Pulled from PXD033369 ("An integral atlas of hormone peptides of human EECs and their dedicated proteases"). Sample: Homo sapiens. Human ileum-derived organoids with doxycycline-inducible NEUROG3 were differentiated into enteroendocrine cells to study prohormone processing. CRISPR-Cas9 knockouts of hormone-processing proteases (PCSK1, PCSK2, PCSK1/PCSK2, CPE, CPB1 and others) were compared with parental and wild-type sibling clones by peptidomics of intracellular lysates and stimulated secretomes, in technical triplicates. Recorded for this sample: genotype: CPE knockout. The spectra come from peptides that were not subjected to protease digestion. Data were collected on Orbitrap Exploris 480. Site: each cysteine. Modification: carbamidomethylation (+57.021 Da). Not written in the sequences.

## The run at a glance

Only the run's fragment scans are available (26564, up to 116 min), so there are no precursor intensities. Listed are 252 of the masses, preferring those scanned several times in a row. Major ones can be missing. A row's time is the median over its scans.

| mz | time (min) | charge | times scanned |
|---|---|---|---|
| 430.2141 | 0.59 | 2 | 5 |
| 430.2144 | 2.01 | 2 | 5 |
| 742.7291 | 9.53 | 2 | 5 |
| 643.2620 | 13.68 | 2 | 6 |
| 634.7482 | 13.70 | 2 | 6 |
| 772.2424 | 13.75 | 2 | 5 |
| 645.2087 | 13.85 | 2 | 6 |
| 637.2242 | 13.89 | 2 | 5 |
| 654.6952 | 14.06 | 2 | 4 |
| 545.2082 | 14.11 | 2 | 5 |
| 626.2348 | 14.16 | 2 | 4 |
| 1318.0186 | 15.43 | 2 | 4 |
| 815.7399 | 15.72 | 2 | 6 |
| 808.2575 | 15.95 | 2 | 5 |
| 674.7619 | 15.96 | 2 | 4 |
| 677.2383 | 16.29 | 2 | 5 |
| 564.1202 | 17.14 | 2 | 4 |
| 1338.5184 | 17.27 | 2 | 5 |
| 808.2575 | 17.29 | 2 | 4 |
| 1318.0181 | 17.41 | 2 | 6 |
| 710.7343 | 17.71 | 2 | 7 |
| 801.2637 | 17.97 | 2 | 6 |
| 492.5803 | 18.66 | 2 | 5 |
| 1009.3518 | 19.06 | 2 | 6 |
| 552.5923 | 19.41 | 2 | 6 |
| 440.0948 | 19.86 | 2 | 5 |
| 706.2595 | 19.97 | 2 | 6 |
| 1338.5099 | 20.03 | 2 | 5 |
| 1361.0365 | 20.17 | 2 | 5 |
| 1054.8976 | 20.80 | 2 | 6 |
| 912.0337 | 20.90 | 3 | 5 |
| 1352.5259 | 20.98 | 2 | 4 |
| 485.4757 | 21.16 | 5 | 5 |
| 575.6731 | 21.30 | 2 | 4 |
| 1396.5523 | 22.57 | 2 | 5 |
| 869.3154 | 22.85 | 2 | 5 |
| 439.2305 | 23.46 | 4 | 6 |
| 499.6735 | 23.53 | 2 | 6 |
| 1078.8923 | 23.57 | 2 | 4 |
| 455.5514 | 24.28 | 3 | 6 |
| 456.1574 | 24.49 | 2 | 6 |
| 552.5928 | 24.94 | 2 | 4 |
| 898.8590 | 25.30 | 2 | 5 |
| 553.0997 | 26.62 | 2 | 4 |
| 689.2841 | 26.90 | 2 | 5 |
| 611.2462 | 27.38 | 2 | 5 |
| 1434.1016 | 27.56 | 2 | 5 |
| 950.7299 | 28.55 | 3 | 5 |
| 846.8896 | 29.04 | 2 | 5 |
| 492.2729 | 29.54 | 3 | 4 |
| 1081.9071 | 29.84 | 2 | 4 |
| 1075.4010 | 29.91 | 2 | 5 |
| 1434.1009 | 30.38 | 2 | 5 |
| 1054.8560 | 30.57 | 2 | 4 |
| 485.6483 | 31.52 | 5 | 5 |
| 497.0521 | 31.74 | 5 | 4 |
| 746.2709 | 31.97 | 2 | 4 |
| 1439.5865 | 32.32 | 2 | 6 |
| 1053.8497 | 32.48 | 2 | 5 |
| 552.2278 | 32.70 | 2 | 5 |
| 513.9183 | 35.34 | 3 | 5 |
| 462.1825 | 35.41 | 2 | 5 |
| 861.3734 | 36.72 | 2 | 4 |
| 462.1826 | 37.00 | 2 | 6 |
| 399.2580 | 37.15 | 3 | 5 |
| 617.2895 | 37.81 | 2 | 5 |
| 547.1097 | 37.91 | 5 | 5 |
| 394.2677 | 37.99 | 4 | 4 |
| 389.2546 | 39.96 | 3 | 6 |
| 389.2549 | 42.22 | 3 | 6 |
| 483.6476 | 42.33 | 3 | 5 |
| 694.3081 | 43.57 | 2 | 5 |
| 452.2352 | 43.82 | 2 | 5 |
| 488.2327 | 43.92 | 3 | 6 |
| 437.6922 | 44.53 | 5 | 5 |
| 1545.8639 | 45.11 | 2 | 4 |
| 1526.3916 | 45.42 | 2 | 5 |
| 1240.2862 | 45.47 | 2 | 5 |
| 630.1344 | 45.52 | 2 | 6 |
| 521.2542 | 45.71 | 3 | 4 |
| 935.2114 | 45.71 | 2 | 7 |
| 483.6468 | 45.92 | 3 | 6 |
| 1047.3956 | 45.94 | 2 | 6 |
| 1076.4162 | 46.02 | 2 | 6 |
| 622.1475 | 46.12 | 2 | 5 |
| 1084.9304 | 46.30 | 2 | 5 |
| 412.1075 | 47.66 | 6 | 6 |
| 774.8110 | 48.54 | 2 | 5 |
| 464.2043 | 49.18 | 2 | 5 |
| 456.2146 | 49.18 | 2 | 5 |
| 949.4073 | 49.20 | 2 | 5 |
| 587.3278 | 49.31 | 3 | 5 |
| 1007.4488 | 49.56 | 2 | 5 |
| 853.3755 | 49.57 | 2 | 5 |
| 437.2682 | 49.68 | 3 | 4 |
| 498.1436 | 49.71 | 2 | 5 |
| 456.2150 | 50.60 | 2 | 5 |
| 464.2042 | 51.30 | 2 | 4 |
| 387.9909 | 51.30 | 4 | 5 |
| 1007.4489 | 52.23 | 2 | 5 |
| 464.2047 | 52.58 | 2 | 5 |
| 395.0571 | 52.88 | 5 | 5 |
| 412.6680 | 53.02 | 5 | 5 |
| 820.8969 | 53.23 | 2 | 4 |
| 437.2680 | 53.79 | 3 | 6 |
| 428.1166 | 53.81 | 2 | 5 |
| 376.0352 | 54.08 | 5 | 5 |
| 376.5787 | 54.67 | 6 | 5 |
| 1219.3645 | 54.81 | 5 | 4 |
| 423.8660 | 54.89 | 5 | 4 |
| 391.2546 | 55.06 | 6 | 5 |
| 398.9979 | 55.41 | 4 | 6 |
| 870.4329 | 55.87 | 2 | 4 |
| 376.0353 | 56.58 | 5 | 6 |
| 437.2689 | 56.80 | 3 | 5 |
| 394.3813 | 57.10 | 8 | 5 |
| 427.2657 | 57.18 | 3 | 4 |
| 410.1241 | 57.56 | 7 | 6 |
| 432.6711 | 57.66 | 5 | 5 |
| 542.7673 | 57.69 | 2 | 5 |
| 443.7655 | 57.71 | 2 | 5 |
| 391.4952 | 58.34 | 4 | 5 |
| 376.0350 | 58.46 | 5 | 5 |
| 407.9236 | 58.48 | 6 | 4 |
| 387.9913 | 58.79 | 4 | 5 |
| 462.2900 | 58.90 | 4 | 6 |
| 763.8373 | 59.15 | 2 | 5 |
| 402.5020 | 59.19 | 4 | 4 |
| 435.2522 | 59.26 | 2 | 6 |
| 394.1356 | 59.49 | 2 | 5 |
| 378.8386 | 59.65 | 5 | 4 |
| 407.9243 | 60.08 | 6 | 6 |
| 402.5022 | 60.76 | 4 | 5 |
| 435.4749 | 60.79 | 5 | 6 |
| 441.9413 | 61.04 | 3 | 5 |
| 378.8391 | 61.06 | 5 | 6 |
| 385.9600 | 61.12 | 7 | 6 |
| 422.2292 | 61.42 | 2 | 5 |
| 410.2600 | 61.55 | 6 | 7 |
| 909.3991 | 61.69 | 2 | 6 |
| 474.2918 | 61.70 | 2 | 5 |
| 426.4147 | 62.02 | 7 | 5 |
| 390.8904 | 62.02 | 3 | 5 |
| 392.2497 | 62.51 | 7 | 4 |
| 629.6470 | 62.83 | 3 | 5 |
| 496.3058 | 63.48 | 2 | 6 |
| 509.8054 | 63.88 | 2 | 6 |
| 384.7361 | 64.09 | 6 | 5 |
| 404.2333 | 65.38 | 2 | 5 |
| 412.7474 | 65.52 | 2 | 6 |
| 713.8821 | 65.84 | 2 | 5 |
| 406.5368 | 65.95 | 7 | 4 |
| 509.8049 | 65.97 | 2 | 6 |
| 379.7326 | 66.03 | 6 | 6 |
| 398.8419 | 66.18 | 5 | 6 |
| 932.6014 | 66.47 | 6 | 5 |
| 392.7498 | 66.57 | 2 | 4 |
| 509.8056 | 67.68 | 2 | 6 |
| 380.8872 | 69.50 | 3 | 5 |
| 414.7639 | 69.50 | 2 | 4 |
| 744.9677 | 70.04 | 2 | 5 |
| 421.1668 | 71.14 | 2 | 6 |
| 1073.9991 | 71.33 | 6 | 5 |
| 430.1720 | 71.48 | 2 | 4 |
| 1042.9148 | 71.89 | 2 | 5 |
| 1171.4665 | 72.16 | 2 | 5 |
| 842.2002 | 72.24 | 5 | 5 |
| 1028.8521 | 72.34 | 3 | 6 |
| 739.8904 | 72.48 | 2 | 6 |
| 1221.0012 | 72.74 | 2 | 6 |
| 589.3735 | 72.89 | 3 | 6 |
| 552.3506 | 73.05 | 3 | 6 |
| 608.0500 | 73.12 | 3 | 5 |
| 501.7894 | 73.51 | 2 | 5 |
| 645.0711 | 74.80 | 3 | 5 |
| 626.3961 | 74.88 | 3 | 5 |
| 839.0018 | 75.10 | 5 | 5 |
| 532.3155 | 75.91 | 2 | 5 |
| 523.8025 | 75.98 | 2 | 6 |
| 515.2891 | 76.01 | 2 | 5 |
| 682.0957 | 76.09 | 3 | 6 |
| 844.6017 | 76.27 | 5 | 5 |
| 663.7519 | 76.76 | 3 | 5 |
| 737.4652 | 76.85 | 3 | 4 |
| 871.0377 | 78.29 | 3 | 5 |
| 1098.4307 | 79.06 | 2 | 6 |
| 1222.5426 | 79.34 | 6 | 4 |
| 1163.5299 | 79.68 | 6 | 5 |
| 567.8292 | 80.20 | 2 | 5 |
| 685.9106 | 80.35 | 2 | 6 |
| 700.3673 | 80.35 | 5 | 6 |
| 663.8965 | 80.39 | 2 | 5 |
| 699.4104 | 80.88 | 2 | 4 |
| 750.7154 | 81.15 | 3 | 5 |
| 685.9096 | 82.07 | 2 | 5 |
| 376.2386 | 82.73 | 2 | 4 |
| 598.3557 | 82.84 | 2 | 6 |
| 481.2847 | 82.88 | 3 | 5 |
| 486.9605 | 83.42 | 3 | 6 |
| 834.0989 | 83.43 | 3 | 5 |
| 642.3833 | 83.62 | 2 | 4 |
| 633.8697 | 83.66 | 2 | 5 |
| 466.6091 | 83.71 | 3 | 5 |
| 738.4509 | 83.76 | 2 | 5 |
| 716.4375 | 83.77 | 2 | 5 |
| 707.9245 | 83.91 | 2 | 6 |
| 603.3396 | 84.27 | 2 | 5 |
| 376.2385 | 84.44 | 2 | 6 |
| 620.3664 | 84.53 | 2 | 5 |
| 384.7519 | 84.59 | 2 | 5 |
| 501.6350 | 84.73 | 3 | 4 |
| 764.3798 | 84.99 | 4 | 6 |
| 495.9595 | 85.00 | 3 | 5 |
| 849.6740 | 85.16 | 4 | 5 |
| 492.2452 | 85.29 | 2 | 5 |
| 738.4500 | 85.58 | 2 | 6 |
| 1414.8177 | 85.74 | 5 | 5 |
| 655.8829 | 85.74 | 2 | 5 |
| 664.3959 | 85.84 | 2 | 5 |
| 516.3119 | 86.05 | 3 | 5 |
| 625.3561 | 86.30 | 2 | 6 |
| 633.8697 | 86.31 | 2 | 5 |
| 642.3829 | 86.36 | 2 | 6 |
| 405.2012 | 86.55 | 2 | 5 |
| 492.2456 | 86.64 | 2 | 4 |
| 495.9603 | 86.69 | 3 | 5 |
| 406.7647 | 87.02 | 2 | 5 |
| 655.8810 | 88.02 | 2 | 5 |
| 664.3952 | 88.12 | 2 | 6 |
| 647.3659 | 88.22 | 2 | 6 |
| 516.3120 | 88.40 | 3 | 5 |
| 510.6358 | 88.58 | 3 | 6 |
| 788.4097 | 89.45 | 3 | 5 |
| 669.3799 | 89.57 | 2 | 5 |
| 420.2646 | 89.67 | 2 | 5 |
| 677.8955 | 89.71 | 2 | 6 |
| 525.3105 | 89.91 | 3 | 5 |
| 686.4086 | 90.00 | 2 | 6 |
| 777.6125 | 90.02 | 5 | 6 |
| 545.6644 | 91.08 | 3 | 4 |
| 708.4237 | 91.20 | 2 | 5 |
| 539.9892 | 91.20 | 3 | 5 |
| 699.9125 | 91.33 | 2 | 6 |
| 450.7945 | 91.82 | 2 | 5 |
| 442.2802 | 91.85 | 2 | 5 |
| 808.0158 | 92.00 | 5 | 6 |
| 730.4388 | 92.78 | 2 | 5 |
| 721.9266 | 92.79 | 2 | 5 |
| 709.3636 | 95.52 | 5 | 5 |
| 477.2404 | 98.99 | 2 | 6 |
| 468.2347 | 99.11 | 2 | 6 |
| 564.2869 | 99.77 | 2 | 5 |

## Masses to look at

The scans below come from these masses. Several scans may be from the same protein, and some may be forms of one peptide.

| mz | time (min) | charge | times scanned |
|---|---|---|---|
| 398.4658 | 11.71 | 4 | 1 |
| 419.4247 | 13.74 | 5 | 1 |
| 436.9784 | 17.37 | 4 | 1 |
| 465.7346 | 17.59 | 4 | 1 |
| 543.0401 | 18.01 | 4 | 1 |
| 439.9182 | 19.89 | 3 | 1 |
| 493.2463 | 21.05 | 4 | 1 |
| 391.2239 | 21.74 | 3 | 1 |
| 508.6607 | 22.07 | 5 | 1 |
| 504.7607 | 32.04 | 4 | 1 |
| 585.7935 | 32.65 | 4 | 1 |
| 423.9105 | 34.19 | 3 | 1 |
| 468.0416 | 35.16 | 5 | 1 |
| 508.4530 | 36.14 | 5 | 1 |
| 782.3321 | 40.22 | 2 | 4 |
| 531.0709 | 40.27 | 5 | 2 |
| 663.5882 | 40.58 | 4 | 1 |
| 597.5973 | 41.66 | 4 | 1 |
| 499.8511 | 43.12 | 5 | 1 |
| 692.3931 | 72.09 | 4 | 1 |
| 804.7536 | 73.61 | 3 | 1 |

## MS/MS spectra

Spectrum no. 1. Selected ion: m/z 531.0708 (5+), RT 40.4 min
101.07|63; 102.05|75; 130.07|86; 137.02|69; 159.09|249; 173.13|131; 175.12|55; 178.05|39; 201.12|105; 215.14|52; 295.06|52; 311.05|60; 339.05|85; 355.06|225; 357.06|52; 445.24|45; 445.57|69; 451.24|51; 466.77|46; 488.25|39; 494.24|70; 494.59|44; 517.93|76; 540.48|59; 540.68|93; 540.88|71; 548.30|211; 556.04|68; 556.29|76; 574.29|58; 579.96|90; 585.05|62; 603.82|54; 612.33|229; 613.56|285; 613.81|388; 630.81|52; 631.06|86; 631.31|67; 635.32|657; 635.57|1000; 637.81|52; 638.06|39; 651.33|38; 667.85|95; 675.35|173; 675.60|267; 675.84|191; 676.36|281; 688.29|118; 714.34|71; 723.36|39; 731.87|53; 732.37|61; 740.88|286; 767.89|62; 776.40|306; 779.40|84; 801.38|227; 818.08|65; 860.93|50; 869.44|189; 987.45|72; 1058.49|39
Rank 1: LSDDDRVIWAEQQYEKERSKR
How sure: confident, 99%
From: Neuroendocrine convertase 1 (PCSK1, P29120)
Explained peaks:
- y1, 175.12
- y7 2+, 466.77
- y8 2+, 548.30
- y9 2+, 612.33
- y10 2+, 676.36
- y10 3+, 451.24
- y11 2+, 740.88
- y12 2+, 776.40
- y12 3+, 517.93
- y13 2+, 869.44
- y13 3+, 579.96
- y18 3+, 779.40
- b2, 201.12
- b7, 801.38
- y9-NH3 2+, 603.82
- y10-NH3 2+, 667.85
- y11-H2O 2+, 731.87
- y11-NH3 2+, 732.37
- y12-NH3 2+, 767.89
- y13-NH3 2+, 860.93
- a2, 173.13
- imm. Q, 101.07
- imm. E, 102.05
- imm. W, 159.09

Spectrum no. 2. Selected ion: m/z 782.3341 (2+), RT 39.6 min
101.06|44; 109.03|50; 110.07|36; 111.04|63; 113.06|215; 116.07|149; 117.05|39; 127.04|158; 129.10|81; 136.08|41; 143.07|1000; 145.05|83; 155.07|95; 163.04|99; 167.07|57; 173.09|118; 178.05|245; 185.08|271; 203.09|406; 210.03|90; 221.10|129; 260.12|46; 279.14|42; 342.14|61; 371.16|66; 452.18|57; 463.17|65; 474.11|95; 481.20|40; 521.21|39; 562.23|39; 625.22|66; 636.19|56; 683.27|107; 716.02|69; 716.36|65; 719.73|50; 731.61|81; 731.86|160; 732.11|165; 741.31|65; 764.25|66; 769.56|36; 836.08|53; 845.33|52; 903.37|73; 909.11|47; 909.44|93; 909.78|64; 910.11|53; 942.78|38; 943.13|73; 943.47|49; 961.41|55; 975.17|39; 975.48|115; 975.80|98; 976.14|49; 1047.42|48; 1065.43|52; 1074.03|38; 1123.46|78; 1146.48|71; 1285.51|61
Rank 1: DSGEYVCHVVGTSGP
How sure: probable, 90%
From: Basement membrane-specific heparan sulfate proteoglycan core protein (HSPG2, P98160)
Explained peaks:
- y1, 116.07
- y2, 173.09
- y3, 260.12
- b9, 1047.42
- b10, 1146.48
- imm. H, 110.07
- imm. Y, 136.08

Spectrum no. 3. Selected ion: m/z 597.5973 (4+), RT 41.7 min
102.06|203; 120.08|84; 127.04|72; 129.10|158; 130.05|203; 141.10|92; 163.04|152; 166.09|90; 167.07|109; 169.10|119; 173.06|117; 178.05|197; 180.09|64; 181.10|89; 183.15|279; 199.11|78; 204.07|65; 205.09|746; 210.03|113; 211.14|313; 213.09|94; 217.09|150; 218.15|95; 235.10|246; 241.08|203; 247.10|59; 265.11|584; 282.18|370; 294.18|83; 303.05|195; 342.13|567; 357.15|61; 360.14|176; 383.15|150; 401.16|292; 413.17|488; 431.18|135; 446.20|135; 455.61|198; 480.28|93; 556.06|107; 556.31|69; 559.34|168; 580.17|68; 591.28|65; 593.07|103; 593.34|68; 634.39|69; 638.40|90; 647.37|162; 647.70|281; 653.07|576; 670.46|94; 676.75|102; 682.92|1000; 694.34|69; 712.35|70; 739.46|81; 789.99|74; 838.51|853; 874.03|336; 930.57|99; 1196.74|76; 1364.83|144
Rank 1: (ac)-SETAPLAPTIPAPAEKTPVKKKA
How sure: confident, 99%
From: Histone H1.3 (H1-3, P16402)
Explained peaks:
- y2, 218.15
- y6, 670.46
- y11, 1196.74
- y12 2+, 634.39
- y13, 1364.83
- y13 2+, 682.92
- y13 3+, 455.61
- y14 2+, 739.46
- y15 2+, 789.99
- y16 2+, 838.51
- y16 3+, 559.34
- y17 2+, 874.03
- y18 2+, 930.57
- y19 3+, 653.07
- y20 3+, 676.75
- b1, 130.05
- b3, 360.14
- b4, 431.18
- b7, 712.35
- b2-H2O, 241.08
- b3-H2O, 342.13
- b4-H2O, 413.17
- b7-H2O, 694.34
- a1, 102.06
- prec-NH3 4+, 593.34
- internal-AP-CO, 141.10
- internal-AP, 169.10
- internal-PT-H2O, 181.10
- internal-PL-CO, 183.15
- internal-PT, 199.11
- internal-PL, 211.14
- internal-APL, 282.18
- internal-PLAPT, 480.28

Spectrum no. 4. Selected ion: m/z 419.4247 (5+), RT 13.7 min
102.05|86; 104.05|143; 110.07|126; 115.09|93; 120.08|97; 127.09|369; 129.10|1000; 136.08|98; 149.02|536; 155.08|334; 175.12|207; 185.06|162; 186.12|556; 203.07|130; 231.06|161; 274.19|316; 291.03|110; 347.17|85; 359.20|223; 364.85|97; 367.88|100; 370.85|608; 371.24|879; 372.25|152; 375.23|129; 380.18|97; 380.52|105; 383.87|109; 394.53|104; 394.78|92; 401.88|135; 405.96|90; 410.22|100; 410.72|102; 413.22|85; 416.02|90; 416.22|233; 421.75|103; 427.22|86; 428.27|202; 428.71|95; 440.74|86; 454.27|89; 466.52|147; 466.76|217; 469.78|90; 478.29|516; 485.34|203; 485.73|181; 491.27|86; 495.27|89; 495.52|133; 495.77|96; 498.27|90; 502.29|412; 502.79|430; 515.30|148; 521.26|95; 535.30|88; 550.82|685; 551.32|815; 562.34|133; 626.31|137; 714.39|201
Rank 1: DDMKTHKNPALKAQSGPVR
How sure: confident, 99%
From: Adenylyl cyclase-associated protein 1 (CAP1, Q01518)
Explained peaks:
- y1, 175.12
- y2, 274.19
- y3, 371.24
- y3 2+, 186.12
- y4, 428.27
- y5, 515.30
- y7, 714.39
- y8 2+, 421.75
- y9 2+, 478.29
- y11 2+, 562.34
- y11 3+, 375.23
- y15 3+, 535.30
- b2, 231.06
- b7 2+, 428.71
- b8 2+, 485.73
- b10 3+, 380.18
- b11 2+, 626.31
- y5-NH3, 498.27
- y9-NH3 2+, 469.78
- a2, 203.07
- prec-NH3 5+, 416.02
- imm. M, 104.05
- imm. H, 110.07
- b10 3+ M+1, 380.52

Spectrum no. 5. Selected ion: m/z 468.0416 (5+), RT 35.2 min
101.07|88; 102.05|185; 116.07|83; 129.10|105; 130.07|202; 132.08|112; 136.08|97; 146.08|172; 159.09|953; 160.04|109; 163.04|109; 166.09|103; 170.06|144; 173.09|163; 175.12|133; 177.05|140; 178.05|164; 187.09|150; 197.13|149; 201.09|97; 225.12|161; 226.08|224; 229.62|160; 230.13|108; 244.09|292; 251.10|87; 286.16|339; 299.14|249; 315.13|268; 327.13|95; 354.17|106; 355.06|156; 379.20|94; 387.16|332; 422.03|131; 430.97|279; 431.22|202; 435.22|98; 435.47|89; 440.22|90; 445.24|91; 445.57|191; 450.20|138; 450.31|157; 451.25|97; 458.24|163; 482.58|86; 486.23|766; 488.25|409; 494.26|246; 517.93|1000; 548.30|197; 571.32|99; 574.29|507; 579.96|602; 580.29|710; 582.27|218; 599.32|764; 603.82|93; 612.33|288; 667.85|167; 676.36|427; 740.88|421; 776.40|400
Compared with scan 1, the neutral mass is about 315.15 Da lighter. Shared peaks include scan 1's y8 2+, y9 2+, y10 2+, y10 3+, y11 2+, y12 2+, y12 3+ and y13 3+. Moved by the same mass: that scan's b7 to 486.23 (b4 here).
Rank 1: DDRVIWAEQQYEKERSKR
How sure: confident, 99%
From: Neuroendocrine convertase 1 (PCSK1, P29120)
Explained peaks:
- y1, 175.12
- y8 2+, 548.30
- y9 2+, 612.33
- y10 2+, 676.36
- y10 3+, 451.25
- y11 2+, 740.88
- y11 3+, 494.26
- y12 2+, 776.40
- y12 3+, 517.93
- y13 3+, 579.96
- y16 5+, 422.03
- b3, 387.16
- b4, 486.23
- b5, 599.32
- y9-NH3 2+, 603.82
- y10-NH3 2+, 667.85
- a4, 458.24
- a5, 571.32
- internal-AE-CO, 173.09
- internal-AE, 201.09
- imm. Q, 101.07
- imm. E, 102.05
- imm. Y, 136.08
- imm. W, 159.09
- y13 3+ M+1, 580.29

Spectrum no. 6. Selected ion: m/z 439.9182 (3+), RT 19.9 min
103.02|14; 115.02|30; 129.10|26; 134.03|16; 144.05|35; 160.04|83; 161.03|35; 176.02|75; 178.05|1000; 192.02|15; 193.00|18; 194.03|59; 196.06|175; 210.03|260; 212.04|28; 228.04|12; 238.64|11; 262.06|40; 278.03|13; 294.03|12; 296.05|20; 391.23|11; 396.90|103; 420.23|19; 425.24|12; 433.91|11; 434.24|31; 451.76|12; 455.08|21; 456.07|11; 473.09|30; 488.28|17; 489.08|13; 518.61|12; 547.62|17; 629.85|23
Rank 1: RYRPGTVALRE
How sure: possible, 60%
Competing matches: other, possible, 40%
From: Histone H3.1 (H3C1, P68431) (or a close relative), if the peptide is right
Explained peaks:
- y4, 488.28
- b3 2+, 238.64
- prec-H2O 3+, 433.91
- prec-NH3 3+, 434.24

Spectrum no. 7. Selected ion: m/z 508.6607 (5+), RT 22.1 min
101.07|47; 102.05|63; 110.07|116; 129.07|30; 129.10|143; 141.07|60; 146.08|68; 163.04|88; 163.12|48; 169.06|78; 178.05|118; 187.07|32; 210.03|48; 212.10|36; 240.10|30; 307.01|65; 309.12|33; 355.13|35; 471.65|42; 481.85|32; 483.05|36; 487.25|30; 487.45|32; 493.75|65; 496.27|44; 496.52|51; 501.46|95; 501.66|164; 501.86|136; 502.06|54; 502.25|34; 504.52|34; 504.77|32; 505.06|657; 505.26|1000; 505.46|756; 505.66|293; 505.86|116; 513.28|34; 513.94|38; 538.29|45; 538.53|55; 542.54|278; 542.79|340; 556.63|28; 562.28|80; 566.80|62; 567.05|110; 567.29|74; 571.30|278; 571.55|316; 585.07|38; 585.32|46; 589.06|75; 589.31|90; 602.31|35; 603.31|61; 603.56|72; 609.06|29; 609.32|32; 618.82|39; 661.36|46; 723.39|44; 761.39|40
Rank 1: EGADGQWKKGFVLHKSKSEEAHA
How sure: probable, 90%
From: SERPINE1 mRNA-binding protein 1 (SERBP1, Q8NC51)
Explained peaks:
- y9 2+, 493.75
- y10 2+, 562.28
- y11 2+, 618.82
- y14 3+, 513.94
- y15 3+, 556.63
- y17 3+, 661.36
- y20 3+, 761.39
- b2, 187.07
- b2-H2O, 169.06
- b3-H2O, 240.10
- b4-H2O, 355.13
- a1, 102.05
- prec-H2O 5+, 505.06
- prec-NH3 5+, 505.26
- imm. Q, 101.07
- imm. H, 110.07
- prec-NH3 5+ M+1, 505.46
- prec-NH3 5+ M+2, 505.66
- prec-NH3 5+ M+3, 505.86

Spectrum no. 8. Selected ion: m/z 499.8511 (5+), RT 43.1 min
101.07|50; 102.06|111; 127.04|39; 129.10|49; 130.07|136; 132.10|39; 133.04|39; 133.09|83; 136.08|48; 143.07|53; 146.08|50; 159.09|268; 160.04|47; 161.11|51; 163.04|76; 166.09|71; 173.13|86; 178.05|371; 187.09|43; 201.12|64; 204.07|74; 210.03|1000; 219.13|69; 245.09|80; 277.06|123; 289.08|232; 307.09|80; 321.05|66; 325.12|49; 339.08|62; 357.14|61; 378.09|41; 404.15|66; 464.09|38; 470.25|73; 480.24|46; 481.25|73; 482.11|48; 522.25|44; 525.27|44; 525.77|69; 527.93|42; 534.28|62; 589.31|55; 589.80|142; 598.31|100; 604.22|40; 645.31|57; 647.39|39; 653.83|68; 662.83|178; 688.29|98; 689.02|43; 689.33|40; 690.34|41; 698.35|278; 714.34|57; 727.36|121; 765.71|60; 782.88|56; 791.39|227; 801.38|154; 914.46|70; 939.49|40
Against scan 1, this peptide measures about 156.10 Da lighter. Shared peaks include that scan's b2 and b7. Moved by the same mass, divided by the ion's charge: that scan's y8 2+ to 470.25 (y7 2+ here), y9 2+ to 534.28 (y8 2+ here), y10 2+ to 598.31 (y9 2+ here), y11 2+ to 662.83 (y10 2+ here), y12 2+ to 698.35 (y11 2+ here).
Rank 1: LSDDDRVIWAEQQYEKERSK
How sure: confident, 99%
From: Neuroendocrine convertase 1 (PCSK1, P29120)
Explained peaks:
- y5, 647.39
- y7, 939.49
- y7 2+, 470.25
- y8 2+, 534.28
- y9 2+, 598.31
- y10 2+, 662.83
- y11 2+, 698.35
- y12 2+, 791.39
- y12 3+, 527.93
- y16 3+, 689.02
- y17 3+, 727.36
- y18 3+, 765.71
- b2, 201.12
- b7, 801.38
- b8, 914.46
- y1-H2O, 129.10
- y8-H2O 2+, 525.27
- y8-NH3 2+, 525.77
- y9-NH3 2+, 589.80
- y10-H2O 2+, 653.83
- y12-NH3 2+, 782.88
- a2, 173.13
- imm. Q, 101.07
- imm. E, 102.06
- imm. Y, 136.08
- imm. W, 159.09

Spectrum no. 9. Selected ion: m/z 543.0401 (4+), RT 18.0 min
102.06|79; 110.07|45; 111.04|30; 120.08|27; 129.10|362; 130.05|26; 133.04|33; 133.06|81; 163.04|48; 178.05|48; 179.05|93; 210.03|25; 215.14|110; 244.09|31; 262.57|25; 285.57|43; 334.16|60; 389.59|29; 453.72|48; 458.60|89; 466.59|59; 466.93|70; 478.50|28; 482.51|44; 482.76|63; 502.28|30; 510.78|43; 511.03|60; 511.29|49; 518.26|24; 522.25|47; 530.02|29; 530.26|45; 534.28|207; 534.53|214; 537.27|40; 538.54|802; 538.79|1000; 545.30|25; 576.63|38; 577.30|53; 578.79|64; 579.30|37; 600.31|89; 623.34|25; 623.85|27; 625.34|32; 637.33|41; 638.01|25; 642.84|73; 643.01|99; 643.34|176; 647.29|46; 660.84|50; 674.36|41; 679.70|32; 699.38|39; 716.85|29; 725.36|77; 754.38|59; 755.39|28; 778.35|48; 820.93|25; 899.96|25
Rank 1: ELKASGGEIKIHKMEQKEN
How sure: confident, 99%
From: LIM domain and actin-binding protein 1 (LIMA1, Q9UHB6)
Explained peaks:
- y1, 133.06
- y4, 518.26
- y5, 647.29
- y6, 778.35
- y7 2+, 453.72
- y8 2+, 522.25
- y9 2+, 578.79
- y10 2+, 642.84
- y11 2+, 699.38
- y11 3+, 466.59
- y14 2+, 820.93
- y15 3+, 576.63
- y16 2+, 899.96
- y16 3+, 600.31
- y17 3+, 643.01
- y17 4+, 482.51
- y18 4+, 510.78
- b7, 643.34
- b18 3+, 679.70
- y2-H2O, 244.09
- y12-NH3 2+, 755.39
- b5-H2O, 511.29
- b7-H2O, 625.34
- b8-H2O, 754.38
- b12-NH3 2+, 623.85
- a1, 102.06
- a2, 215.14
- prec-H2O 4+, 538.54
- prec-NH3 4+, 538.79
- imm. H, 110.07
- y11 3+ M+1, 466.93
- y17 4+ M+1, 482.76
- y18 4+ M+1, 511.03

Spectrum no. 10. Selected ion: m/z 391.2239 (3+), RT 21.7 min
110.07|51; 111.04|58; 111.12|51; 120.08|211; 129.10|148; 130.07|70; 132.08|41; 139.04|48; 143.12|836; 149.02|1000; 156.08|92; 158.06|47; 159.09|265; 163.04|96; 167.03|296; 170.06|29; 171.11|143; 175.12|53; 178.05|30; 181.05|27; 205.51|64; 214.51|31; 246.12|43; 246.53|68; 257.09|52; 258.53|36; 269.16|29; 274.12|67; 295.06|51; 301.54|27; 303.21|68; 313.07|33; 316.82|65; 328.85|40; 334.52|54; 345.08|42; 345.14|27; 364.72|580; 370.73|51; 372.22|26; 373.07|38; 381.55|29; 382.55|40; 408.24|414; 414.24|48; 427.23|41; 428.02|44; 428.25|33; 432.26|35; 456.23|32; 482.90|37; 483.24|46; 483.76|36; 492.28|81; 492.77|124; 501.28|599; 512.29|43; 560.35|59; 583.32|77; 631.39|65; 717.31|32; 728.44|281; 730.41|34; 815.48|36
Rank 1: GLWSPAKEKR
How sure: confident, 99%
From: Galanin peptides (GAL, P22466)
Explained peaks:
- y1, 175.12
- y2, 303.21
- y3, 432.26
- y4, 560.35
- y5, 631.39
- y6, 728.44
- y6 2+, 364.72
- y7, 815.48
- y7 2+, 408.24
- y8 2+, 501.28
- y8 3+, 334.52
- y9 3+, 372.22
- b2, 171.11
- y8-H2O 2+, 492.28
- y8-NH3 2+, 492.77
- a2, 143.12
- internal-WS-CO, 246.12
- internal-WS, 274.12
- imm. W, 159.09

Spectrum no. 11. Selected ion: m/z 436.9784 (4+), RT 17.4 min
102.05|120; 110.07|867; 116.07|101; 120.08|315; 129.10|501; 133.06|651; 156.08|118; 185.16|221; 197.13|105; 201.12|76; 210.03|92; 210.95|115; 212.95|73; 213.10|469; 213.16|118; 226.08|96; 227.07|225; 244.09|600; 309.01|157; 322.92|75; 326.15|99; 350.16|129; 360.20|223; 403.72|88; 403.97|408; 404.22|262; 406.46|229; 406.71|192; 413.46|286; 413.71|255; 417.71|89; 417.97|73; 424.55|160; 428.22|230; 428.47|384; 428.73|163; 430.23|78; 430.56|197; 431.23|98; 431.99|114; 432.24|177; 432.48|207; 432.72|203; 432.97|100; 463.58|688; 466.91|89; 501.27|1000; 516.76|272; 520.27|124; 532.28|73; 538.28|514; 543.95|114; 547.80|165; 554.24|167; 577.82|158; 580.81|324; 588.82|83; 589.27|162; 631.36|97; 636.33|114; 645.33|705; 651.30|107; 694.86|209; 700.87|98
Rank 1: DQIVEKGRPAPGFHHG
How sure: confident, 99%
From: Far upstream element-binding protein 1 (FUBP1, Q96AE4)
Explained peaks:
- y2, 213.10
- y3, 350.16
- y5, 554.24
- y6, 651.30
- y6 2+, 326.15
- y10 2+, 516.76
- y11 2+, 580.81
- y12 2+, 645.33
- y12 3+, 430.56
- y13 2+, 694.86
- y13 3+, 463.58
- y14 3+, 501.27
- y15 3+, 543.95
- b2, 244.09
- b10 2+, 547.80
- y12-H2O 2+, 636.33
- b2-H2O, 226.08
- b2-NH3, 227.07
- prec-H2O 4+, 432.48
- prec-NH3 4+, 432.72
- internal-IV-CO, 185.16
- internal-IV, 213.16
- imm. E, 102.05
- imm. H, 110.07
- imm. F, 120.08
- prec-NH3 4+ M+1, 432.97

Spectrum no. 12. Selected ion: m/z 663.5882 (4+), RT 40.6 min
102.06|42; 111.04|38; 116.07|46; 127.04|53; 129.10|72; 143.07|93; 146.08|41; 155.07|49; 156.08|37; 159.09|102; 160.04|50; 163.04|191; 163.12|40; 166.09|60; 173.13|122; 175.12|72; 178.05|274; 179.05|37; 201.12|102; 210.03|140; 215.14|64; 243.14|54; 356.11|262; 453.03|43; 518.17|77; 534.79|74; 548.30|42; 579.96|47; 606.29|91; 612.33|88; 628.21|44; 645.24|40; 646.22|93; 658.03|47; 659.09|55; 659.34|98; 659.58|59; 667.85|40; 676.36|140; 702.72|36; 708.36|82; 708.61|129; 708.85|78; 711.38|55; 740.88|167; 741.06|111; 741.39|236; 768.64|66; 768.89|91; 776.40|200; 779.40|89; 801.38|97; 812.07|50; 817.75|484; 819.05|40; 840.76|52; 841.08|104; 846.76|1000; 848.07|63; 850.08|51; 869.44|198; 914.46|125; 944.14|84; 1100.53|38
Same neutral mass as scan 1, in a different charge state and at about the same time. The peaks in common include that scan's y8 2+, y9 2+, y10 2+, y11 2+, y12 2+, y13 2+, y13 3+ and y18 3+.
Rank 1: LSDDDRVIWAEQQYEKERSKR
How sure: confident, 99%
From: Neuroendocrine convertase 1 (PCSK1, P29120)
Explained peaks:
- y1, 175.12
- y8 2+, 548.30
- y9 2+, 612.33
- y10 2+, 676.36
- y11 2+, 740.88
- y12 2+, 776.40
- y13 2+, 869.44
- y13 3+, 579.96
- y16 3+, 702.72
- y17 3+, 741.06
- y18 3+, 779.40
- y19 3+, 817.75
- y20 3+, 846.76
- b2, 201.12
- b7, 801.38
- b8, 914.46
- b9, 1100.53
- y10-NH3 2+, 667.85
- a2, 173.13
- prec-H2O 4+, 659.09
- prec-NH3 4+, 659.34
- imm. E, 102.06
- imm. W, 159.09
- y17 3+ M+1, 741.39

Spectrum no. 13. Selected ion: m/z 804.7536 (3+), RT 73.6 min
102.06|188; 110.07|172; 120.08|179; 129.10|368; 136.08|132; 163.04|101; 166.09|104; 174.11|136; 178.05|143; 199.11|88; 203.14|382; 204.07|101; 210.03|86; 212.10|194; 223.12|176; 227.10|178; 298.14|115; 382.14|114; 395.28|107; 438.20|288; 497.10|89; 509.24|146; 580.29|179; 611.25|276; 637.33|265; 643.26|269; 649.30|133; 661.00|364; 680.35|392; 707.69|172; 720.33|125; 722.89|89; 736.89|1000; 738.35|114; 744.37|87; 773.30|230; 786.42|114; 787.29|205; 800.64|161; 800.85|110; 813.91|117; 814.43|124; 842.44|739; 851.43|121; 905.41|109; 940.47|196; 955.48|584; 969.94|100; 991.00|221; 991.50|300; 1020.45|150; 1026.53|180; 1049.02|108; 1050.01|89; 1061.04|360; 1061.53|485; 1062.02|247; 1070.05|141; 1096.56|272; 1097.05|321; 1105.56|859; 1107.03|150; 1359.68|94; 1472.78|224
Rank 1: KRQFVNEWAAEIPGGPEAASAIA
How sure: probable, 90%
From: Neuroendocrine convertase 1 (PCSK1, P29120)
Explained peaks:
- y2, 203.14
- y11, 940.47
- b11, 1359.68
- b11 2+, 680.35
- b12, 1472.78
- b12 2+, 736.89
- b14 2+, 813.91
- b15 2+, 842.44
- b17 2+, 955.48
- b18 2+, 991.00
- b19 2+, 1026.53
- b20 2+, 1070.05
- b21 2+, 1105.56
- b20-H2O 2+, 1061.04
- b20-NH3 2+, 1061.53
- b21-H2O 2+, 1096.56
- b21-NH3 2+, 1097.05
- internal-PE-CO, 199.11
- internal-PGG, 212.10
- internal-PE, 227.10
- internal-PEA, 298.14
- internal-PGGPE, 438.20
- internal-PGGPEA, 509.24
- imm. E, 102.06
- imm. F, 120.08
- b18 2+ M+1, 991.50

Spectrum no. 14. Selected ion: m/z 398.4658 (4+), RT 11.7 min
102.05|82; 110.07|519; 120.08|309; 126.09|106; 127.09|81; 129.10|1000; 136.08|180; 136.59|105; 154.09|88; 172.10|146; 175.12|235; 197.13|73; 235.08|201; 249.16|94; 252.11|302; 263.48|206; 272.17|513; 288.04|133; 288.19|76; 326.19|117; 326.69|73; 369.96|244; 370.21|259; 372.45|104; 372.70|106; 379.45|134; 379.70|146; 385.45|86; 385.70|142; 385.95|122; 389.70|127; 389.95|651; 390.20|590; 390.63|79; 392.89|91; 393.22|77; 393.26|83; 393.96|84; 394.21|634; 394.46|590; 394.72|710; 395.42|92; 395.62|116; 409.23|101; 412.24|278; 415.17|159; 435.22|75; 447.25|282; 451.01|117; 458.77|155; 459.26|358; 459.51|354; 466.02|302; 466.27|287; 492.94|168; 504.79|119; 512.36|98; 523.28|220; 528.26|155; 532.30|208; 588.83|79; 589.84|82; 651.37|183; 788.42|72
Rank 1: NHYLFKHKNHPR
How sure: confident, 99%
From: Neuroendocrine convertase 1 (PCSK1, P29120)
Explained peaks:
- y1, 175.12
- y2, 272.17
- y2 2+, 136.59
- y3, 409.23
- y4, 523.28
- y5, 651.37
- y5 2+, 326.19
- y6, 788.42
- y6 2+, 394.72
- y6 3+, 263.48
- y7 2+, 458.77
- y8 2+, 532.30
- y9 2+, 588.83
- y9 3+, 392.89
- y10 3+, 447.25
- y11 3+, 492.94
- y11 4+, 369.96
- b2, 252.11
- b3, 415.17
- b4, 528.26
- b2-NH3, 235.08
- prec-H2O 4+, 393.96
- prec-NH3 4+, 394.21
- imm. H, 110.07
- imm. F, 120.08
- imm. Y, 136.08
- y11 4+ M+1, 370.21
- prec-NH3 4+ M+1, 394.46

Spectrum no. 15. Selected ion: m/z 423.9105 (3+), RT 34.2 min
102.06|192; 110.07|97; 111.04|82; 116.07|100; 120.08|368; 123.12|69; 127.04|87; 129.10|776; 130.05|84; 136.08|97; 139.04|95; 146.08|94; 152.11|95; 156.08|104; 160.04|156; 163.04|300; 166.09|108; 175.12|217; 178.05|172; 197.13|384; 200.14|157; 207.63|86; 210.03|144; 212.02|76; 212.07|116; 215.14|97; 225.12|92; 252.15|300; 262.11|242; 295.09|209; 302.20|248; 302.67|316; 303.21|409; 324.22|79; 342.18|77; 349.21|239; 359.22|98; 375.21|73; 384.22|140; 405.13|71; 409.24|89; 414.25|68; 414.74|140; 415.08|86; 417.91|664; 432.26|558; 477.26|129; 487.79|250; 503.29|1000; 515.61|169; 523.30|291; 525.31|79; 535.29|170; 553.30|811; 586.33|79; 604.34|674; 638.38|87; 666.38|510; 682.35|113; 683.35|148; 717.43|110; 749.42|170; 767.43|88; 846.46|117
Rank 1: LEPGGVLTISER-(amid)
How sure: probable, 90%
From: Midasin (MDN1, Q9NU22)
Explained peaks:
- y4, 503.29
- y4 2+, 252.15
- y5, 604.34
- y5 2+, 302.67
- y6, 717.43
- y6 2+, 359.22
- b6, 553.30
- b7, 666.38
- b8, 767.43
- y5-H2O, 586.33
- b2-H2O, 225.12
- b6-H2O, 535.29
- b8-H2O, 749.42
- a2, 215.14
- a6, 525.31
- prec-H2O 3+, 417.91
- imm. E, 102.06

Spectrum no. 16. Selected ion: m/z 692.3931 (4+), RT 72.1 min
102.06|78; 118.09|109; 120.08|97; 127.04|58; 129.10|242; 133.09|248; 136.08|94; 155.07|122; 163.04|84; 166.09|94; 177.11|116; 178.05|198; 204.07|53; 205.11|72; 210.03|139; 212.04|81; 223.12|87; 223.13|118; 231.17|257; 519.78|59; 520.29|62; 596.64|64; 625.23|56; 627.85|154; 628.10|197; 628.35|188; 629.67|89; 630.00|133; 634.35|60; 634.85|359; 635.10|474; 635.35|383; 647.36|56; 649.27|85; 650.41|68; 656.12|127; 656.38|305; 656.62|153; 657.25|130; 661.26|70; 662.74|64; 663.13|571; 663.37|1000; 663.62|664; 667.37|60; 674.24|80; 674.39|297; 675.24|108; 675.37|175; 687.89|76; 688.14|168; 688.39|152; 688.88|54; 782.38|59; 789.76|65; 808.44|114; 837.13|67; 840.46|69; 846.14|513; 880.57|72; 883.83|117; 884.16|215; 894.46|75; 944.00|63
Rank 1: (pyro)-QAEKNVEKKIDKYTEVLKTHGLLV
How sure: probable, 90%
From: Large ribosomal subunit protein uL13 (RPL13A, P40429)
Explained peaks:
- y1, 118.09
- y2, 231.17
- y8, 880.57
- y14 2+, 808.44
- b7, 782.38
- b9 2+, 519.78
- b15 2+, 894.46
- b15 3+, 596.64
- b16 2+, 944.00
- b16 3+, 629.67
- b17 3+, 667.37
- b22 3+, 846.14
- b23 3+, 883.83
- b12-H2O 2+, 688.88
- prec-H2O 4+, 687.89
- prec-NH3 4+, 688.14
- imm. E, 102.06
- imm. Y, 136.08
- b9 2+ M+1, 520.29
- b16 3+ M+1, 630.00
- prec-NH3 4+ M+1, 688.39
- b23 3+ M+1, 884.16

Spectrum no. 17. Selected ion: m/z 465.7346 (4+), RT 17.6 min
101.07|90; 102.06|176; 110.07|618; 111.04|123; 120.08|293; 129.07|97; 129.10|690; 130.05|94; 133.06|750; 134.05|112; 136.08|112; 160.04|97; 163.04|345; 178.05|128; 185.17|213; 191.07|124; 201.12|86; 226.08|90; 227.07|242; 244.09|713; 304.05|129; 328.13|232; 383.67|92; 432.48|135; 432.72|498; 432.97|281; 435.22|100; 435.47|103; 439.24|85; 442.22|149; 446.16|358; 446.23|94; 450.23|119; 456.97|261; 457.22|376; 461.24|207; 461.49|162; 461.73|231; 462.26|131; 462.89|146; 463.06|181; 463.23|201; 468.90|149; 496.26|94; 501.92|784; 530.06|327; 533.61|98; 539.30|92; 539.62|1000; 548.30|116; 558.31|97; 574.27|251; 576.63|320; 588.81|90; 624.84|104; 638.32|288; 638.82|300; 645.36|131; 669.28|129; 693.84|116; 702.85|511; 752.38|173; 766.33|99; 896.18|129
Compared with scan 11, the neutral mass is about 115.02 Da heavier. The peaks in common include that scan's b2. Moved by the same mass, divided by the ion's charge: that scan's y2 to 328.13 (y3 here), y5 to 669.28 (y6 here), y6 to 766.33 (y7 here), y6 2+ to 383.67 (y7 2+ here), y10 2+ to 574.27 (y11 2+ here).
Rank 1: DQIVEKGRPAPGFHHGD
How sure: confident, 99%
From: Far upstream element-binding protein 1 (FUBP1, Q96AE4)
Explained peaks:
- y1, 134.05
- y2, 191.07
- y3, 328.13
- y6, 669.28
- y7, 766.33
- y7 2+, 383.67
- y11 2+, 574.27
- y12 2+, 638.32
- y13 2+, 702.85
- y13 3+, 468.90
- y14 2+, 752.38
- y14 3+, 501.92
- y15 3+, 539.62
- b2, 244.09
- b12 2+, 624.84
- y13-H2O 2+, 693.84
- b2-H2O, 226.08
- b2-NH3, 227.07
- prec-NH3 4+, 461.49
- imm. Q, 101.07
- imm. E, 102.06
- imm. H, 110.07
- imm. F, 120.08
- y12 2+ M+1, 638.82

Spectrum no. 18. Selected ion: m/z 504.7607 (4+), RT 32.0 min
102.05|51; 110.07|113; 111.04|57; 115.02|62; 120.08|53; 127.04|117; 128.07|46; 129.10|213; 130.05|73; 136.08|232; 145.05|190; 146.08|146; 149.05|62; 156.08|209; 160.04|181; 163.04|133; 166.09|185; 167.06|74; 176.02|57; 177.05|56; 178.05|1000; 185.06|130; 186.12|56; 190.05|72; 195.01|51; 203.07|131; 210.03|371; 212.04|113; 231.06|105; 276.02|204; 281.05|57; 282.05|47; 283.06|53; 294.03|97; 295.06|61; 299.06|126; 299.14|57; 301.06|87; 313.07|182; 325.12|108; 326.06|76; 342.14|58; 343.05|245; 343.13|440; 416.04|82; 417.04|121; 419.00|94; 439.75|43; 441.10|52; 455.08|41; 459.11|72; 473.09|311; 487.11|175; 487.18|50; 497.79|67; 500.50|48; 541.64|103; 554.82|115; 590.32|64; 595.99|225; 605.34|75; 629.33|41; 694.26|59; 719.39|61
Rank 1: DDYGKDLTNVQNLQKKH
How sure: confident, 99%
From: Spectrin alpha chain, non-erythrocytic 1 (SPTAN1, Q13813)
Explained peaks:
- y1, 156.08
- y8 2+, 497.79
- y9 2+, 554.82
- y10 2+, 605.34
- y12 2+, 719.39
- y14 3+, 541.64
- y15 3+, 595.99
- b2, 231.06
- b6, 694.26
- y7-NH3 2+, 439.75
- a2, 203.07
- prec-NH3 4+, 500.50
- imm. H, 110.07
- imm. Y, 136.08

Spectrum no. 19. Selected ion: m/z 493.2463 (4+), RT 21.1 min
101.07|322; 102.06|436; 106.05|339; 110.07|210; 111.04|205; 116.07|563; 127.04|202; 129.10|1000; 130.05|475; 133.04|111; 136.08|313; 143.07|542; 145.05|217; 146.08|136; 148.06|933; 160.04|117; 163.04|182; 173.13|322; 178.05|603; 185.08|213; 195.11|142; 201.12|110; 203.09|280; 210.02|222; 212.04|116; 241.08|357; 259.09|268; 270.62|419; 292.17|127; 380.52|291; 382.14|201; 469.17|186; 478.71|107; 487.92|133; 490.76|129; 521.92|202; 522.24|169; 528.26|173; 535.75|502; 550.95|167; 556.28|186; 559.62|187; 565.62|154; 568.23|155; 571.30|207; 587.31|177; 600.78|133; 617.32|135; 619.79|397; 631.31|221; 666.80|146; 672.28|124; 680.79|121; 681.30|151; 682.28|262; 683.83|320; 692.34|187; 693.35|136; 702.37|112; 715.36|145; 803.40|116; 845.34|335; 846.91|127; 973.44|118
Rank 1: DEHSVNYKPPAQKSIQE
How sure: confident, 99%
From: Rho GDP-dissociation inhibitor 1 (ARHGDIA, P52565)
Explained peaks:
- y1, 148.06
- b3, 382.14
- b4, 469.17
- b5, 568.23
- b6, 682.28
- b7, 845.34
- b8, 973.44
- b9 2+, 535.75
- b11 2+, 619.79
- b12 2+, 683.83
- b15 3+, 565.62
- y1-H2O, 130.05
- y2-NH3, 259.09
- y5-NH3, 587.31
- y6-NH3, 715.36
- y9-NH3 2+, 490.76
- y12-NH3 2+, 693.35
- b8-NH3 2+, 478.71
- imm. Q, 101.07
- imm. E, 102.06
- imm. H, 110.07
- imm. Y, 136.08

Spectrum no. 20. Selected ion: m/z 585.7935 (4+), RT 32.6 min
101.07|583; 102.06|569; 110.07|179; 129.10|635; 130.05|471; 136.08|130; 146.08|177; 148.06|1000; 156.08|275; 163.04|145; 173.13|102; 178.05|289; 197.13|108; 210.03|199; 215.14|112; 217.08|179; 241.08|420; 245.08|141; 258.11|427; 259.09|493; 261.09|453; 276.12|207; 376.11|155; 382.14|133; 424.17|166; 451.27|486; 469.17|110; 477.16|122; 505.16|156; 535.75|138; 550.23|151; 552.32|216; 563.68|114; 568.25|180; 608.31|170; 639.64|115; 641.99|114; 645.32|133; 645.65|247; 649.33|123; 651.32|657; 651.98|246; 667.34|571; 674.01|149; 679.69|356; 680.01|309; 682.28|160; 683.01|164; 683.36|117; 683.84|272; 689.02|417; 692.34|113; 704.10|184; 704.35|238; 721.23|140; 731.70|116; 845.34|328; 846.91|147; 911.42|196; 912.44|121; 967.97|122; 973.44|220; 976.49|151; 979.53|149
Compared with scan 19, the neutral mass is about 370.19 Da heavier. Recurring here: that scan's b3, b4, b6, b7, b8, b9 2+ and y1. Moved by the same mass, divided by the ion's charge: that scan's b15 3+ to 689.02 (b18 3+ here).
Rank 1: DEHSVNYKPPAQKSIQEIQE
How sure: confident, 99%
From: Rho GDP-dissociation inhibitor 1 (ARHGDIA, P52565)
Explained peaks:
- y1, 148.06
- y2, 276.12
- b2, 245.08
- b3, 382.14
- b4, 469.17
- b6, 682.28
- b7, 845.34
- b8, 973.44
- b9 2+, 535.75
- b16 3+, 608.31
- b17 2+, 976.49
- b17 3+, 651.32
- b18 3+, 689.02
- b19 3+, 731.70
- y1-H2O, 130.05
- y2-H2O, 258.11
- y2-NH3, 259.09
- b5-H2O, 550.23
- b17-NH3 2+, 967.97
- a2, 217.08
- imm. Q, 101.07
- imm. E, 102.06
- imm. H, 110.07
- imm. Y, 136.08

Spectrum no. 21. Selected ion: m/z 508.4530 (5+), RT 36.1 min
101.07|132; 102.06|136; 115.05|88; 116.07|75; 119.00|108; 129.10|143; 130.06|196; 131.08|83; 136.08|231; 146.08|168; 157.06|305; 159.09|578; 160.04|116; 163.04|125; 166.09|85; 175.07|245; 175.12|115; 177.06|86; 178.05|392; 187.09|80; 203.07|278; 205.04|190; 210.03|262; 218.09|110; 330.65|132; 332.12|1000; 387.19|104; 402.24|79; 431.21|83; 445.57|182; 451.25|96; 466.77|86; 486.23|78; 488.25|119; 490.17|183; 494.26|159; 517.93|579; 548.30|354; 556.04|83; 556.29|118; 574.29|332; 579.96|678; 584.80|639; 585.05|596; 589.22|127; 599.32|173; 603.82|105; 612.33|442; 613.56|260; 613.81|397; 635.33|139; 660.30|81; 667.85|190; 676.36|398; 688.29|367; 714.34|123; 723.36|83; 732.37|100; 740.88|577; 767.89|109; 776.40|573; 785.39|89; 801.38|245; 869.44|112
Compared with scan 1, this peptide measures about 113.09 Da lighter. The peaks in common include that scan's y9 2+, y10 2+, y10 3+, y11 2+, y12 2+, y12 3+, y13 2+ and y13 3+. Shifted by that mass: that scan's b7 to 688.29 (b6 here).
Rank 1: SDDDRVIWAEQQYEKERSKR
How sure: confident, 99%
From: Neuroendocrine convertase 1 (PCSK1, P29120)
Explained peaks:
- y1, 175.12
- y6 2+, 402.24
- y7 2+, 466.77
- y8 2+, 548.30
- y9 2+, 612.33
- y10 2+, 676.36
- y10 3+, 451.25
- y11 2+, 740.88
- y11 3+, 494.26
- y12 2+, 776.40
- y12 3+, 517.93
- y13 2+, 869.44
- y13 3+, 579.96
- b2, 203.07
- b5, 589.22
- b6, 688.29
- b7, 801.38
- y9-NH3 2+, 603.82
- y10-NH3 2+, 667.85
- y11-NH3 2+, 732.37
- y12-NH3 2+, 767.89
- a2, 175.07
- a6, 660.30
- internal-EKE, 387.19
- internal-DDRV, 486.23
- imm. Q, 101.07
- imm. E, 102.06
- imm. Y, 136.08
- imm. W, 159.09

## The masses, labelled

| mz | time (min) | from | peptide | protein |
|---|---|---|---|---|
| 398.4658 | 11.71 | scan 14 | NHYLFKHKNHPR | PCSK1 |
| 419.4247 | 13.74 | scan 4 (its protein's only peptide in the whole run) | DDMKTHKNPALKAQSGPVR | CAP1 (rests on one peptide) |
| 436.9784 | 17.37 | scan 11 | DQIVEKGRPAPGFHHG | FUBP1 |
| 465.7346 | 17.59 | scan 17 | DQIVEKGRPAPGFHHGD | FUBP1 |
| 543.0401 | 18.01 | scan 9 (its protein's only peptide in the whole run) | ELKASGGEIKIHKMEQKEN | LIMA1 (rests on one peptide) |
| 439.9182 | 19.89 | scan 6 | RYRPGTVALRE (uncertain) | H3C1 (or a close relative), if the peptide is right |
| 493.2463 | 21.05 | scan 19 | DEHSVNYKPPAQKSIQE | ARHGDIA |
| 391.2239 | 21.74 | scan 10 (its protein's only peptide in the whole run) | GLWSPAKEKR | GAL (rests on one peptide) |
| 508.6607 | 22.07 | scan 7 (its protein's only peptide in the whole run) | EGADGQWKKGFVLHKSKSEEAHA | SERBP1 (rests on one peptide) |
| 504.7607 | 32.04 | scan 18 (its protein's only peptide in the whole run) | DDYGKDLTNVQNLQKKH | SPTAN1 (rests on one peptide) |
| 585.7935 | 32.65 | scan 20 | DEHSVNYKPPAQKSIQEIQE | ARHGDIA |
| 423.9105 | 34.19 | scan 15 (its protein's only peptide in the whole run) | LEPGGVLTISER-(amid) | MDN1 (rests on one peptide) |
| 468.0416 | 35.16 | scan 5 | DDRVIWAEQQYEKERSKR | PCSK1 |
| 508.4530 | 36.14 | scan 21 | SDDDRVIWAEQQYEKERSKR | PCSK1 |
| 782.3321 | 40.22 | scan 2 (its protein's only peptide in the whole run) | DSGEYVCHVVGTSGP | HSPG2 (rests on one peptide) |
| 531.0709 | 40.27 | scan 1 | LSDDDRVIWAEQQYEKERSKR | PCSK1 |
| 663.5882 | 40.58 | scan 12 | LSDDDRVIWAEQQYEKERSKR | PCSK1 |
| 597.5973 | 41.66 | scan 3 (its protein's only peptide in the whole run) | (ac)-SETAPLAPTIPAPAEKTPVKKKA | H1-3 (rests on one peptide) |
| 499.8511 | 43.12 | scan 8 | LSDDDRVIWAEQQYEKERSK | PCSK1 |
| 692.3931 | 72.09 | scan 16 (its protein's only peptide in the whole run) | (pyro)-QAEKNVEKKIDKYTEVLKTHGLLV | RPL13A (rests on one peptide) |
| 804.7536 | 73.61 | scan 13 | KRQFVNEWAAEIPGGPEAASAIA | PCSK1 |

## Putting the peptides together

- Scans 1, 5, 8, 12, 13, 14 and 21: 6 peptides of Neuroendocrine convertase 1 (PCSK1, P29120). These scans cover residues 28-50, 66-77 and 90-110 of its 753 residues.
- Scans 11 and 17: 2 peptides of Far upstream element-binding protein 1 (FUBP1, Q96AE4). These scans cover residues 165-181 of its 644 residues.
- Scans 19 and 20: 2 peptides of Rho GDP-dissociation inhibitor 1 (ARHGDIA, P52565). These scans cover residues 21-40 of its 204 residues.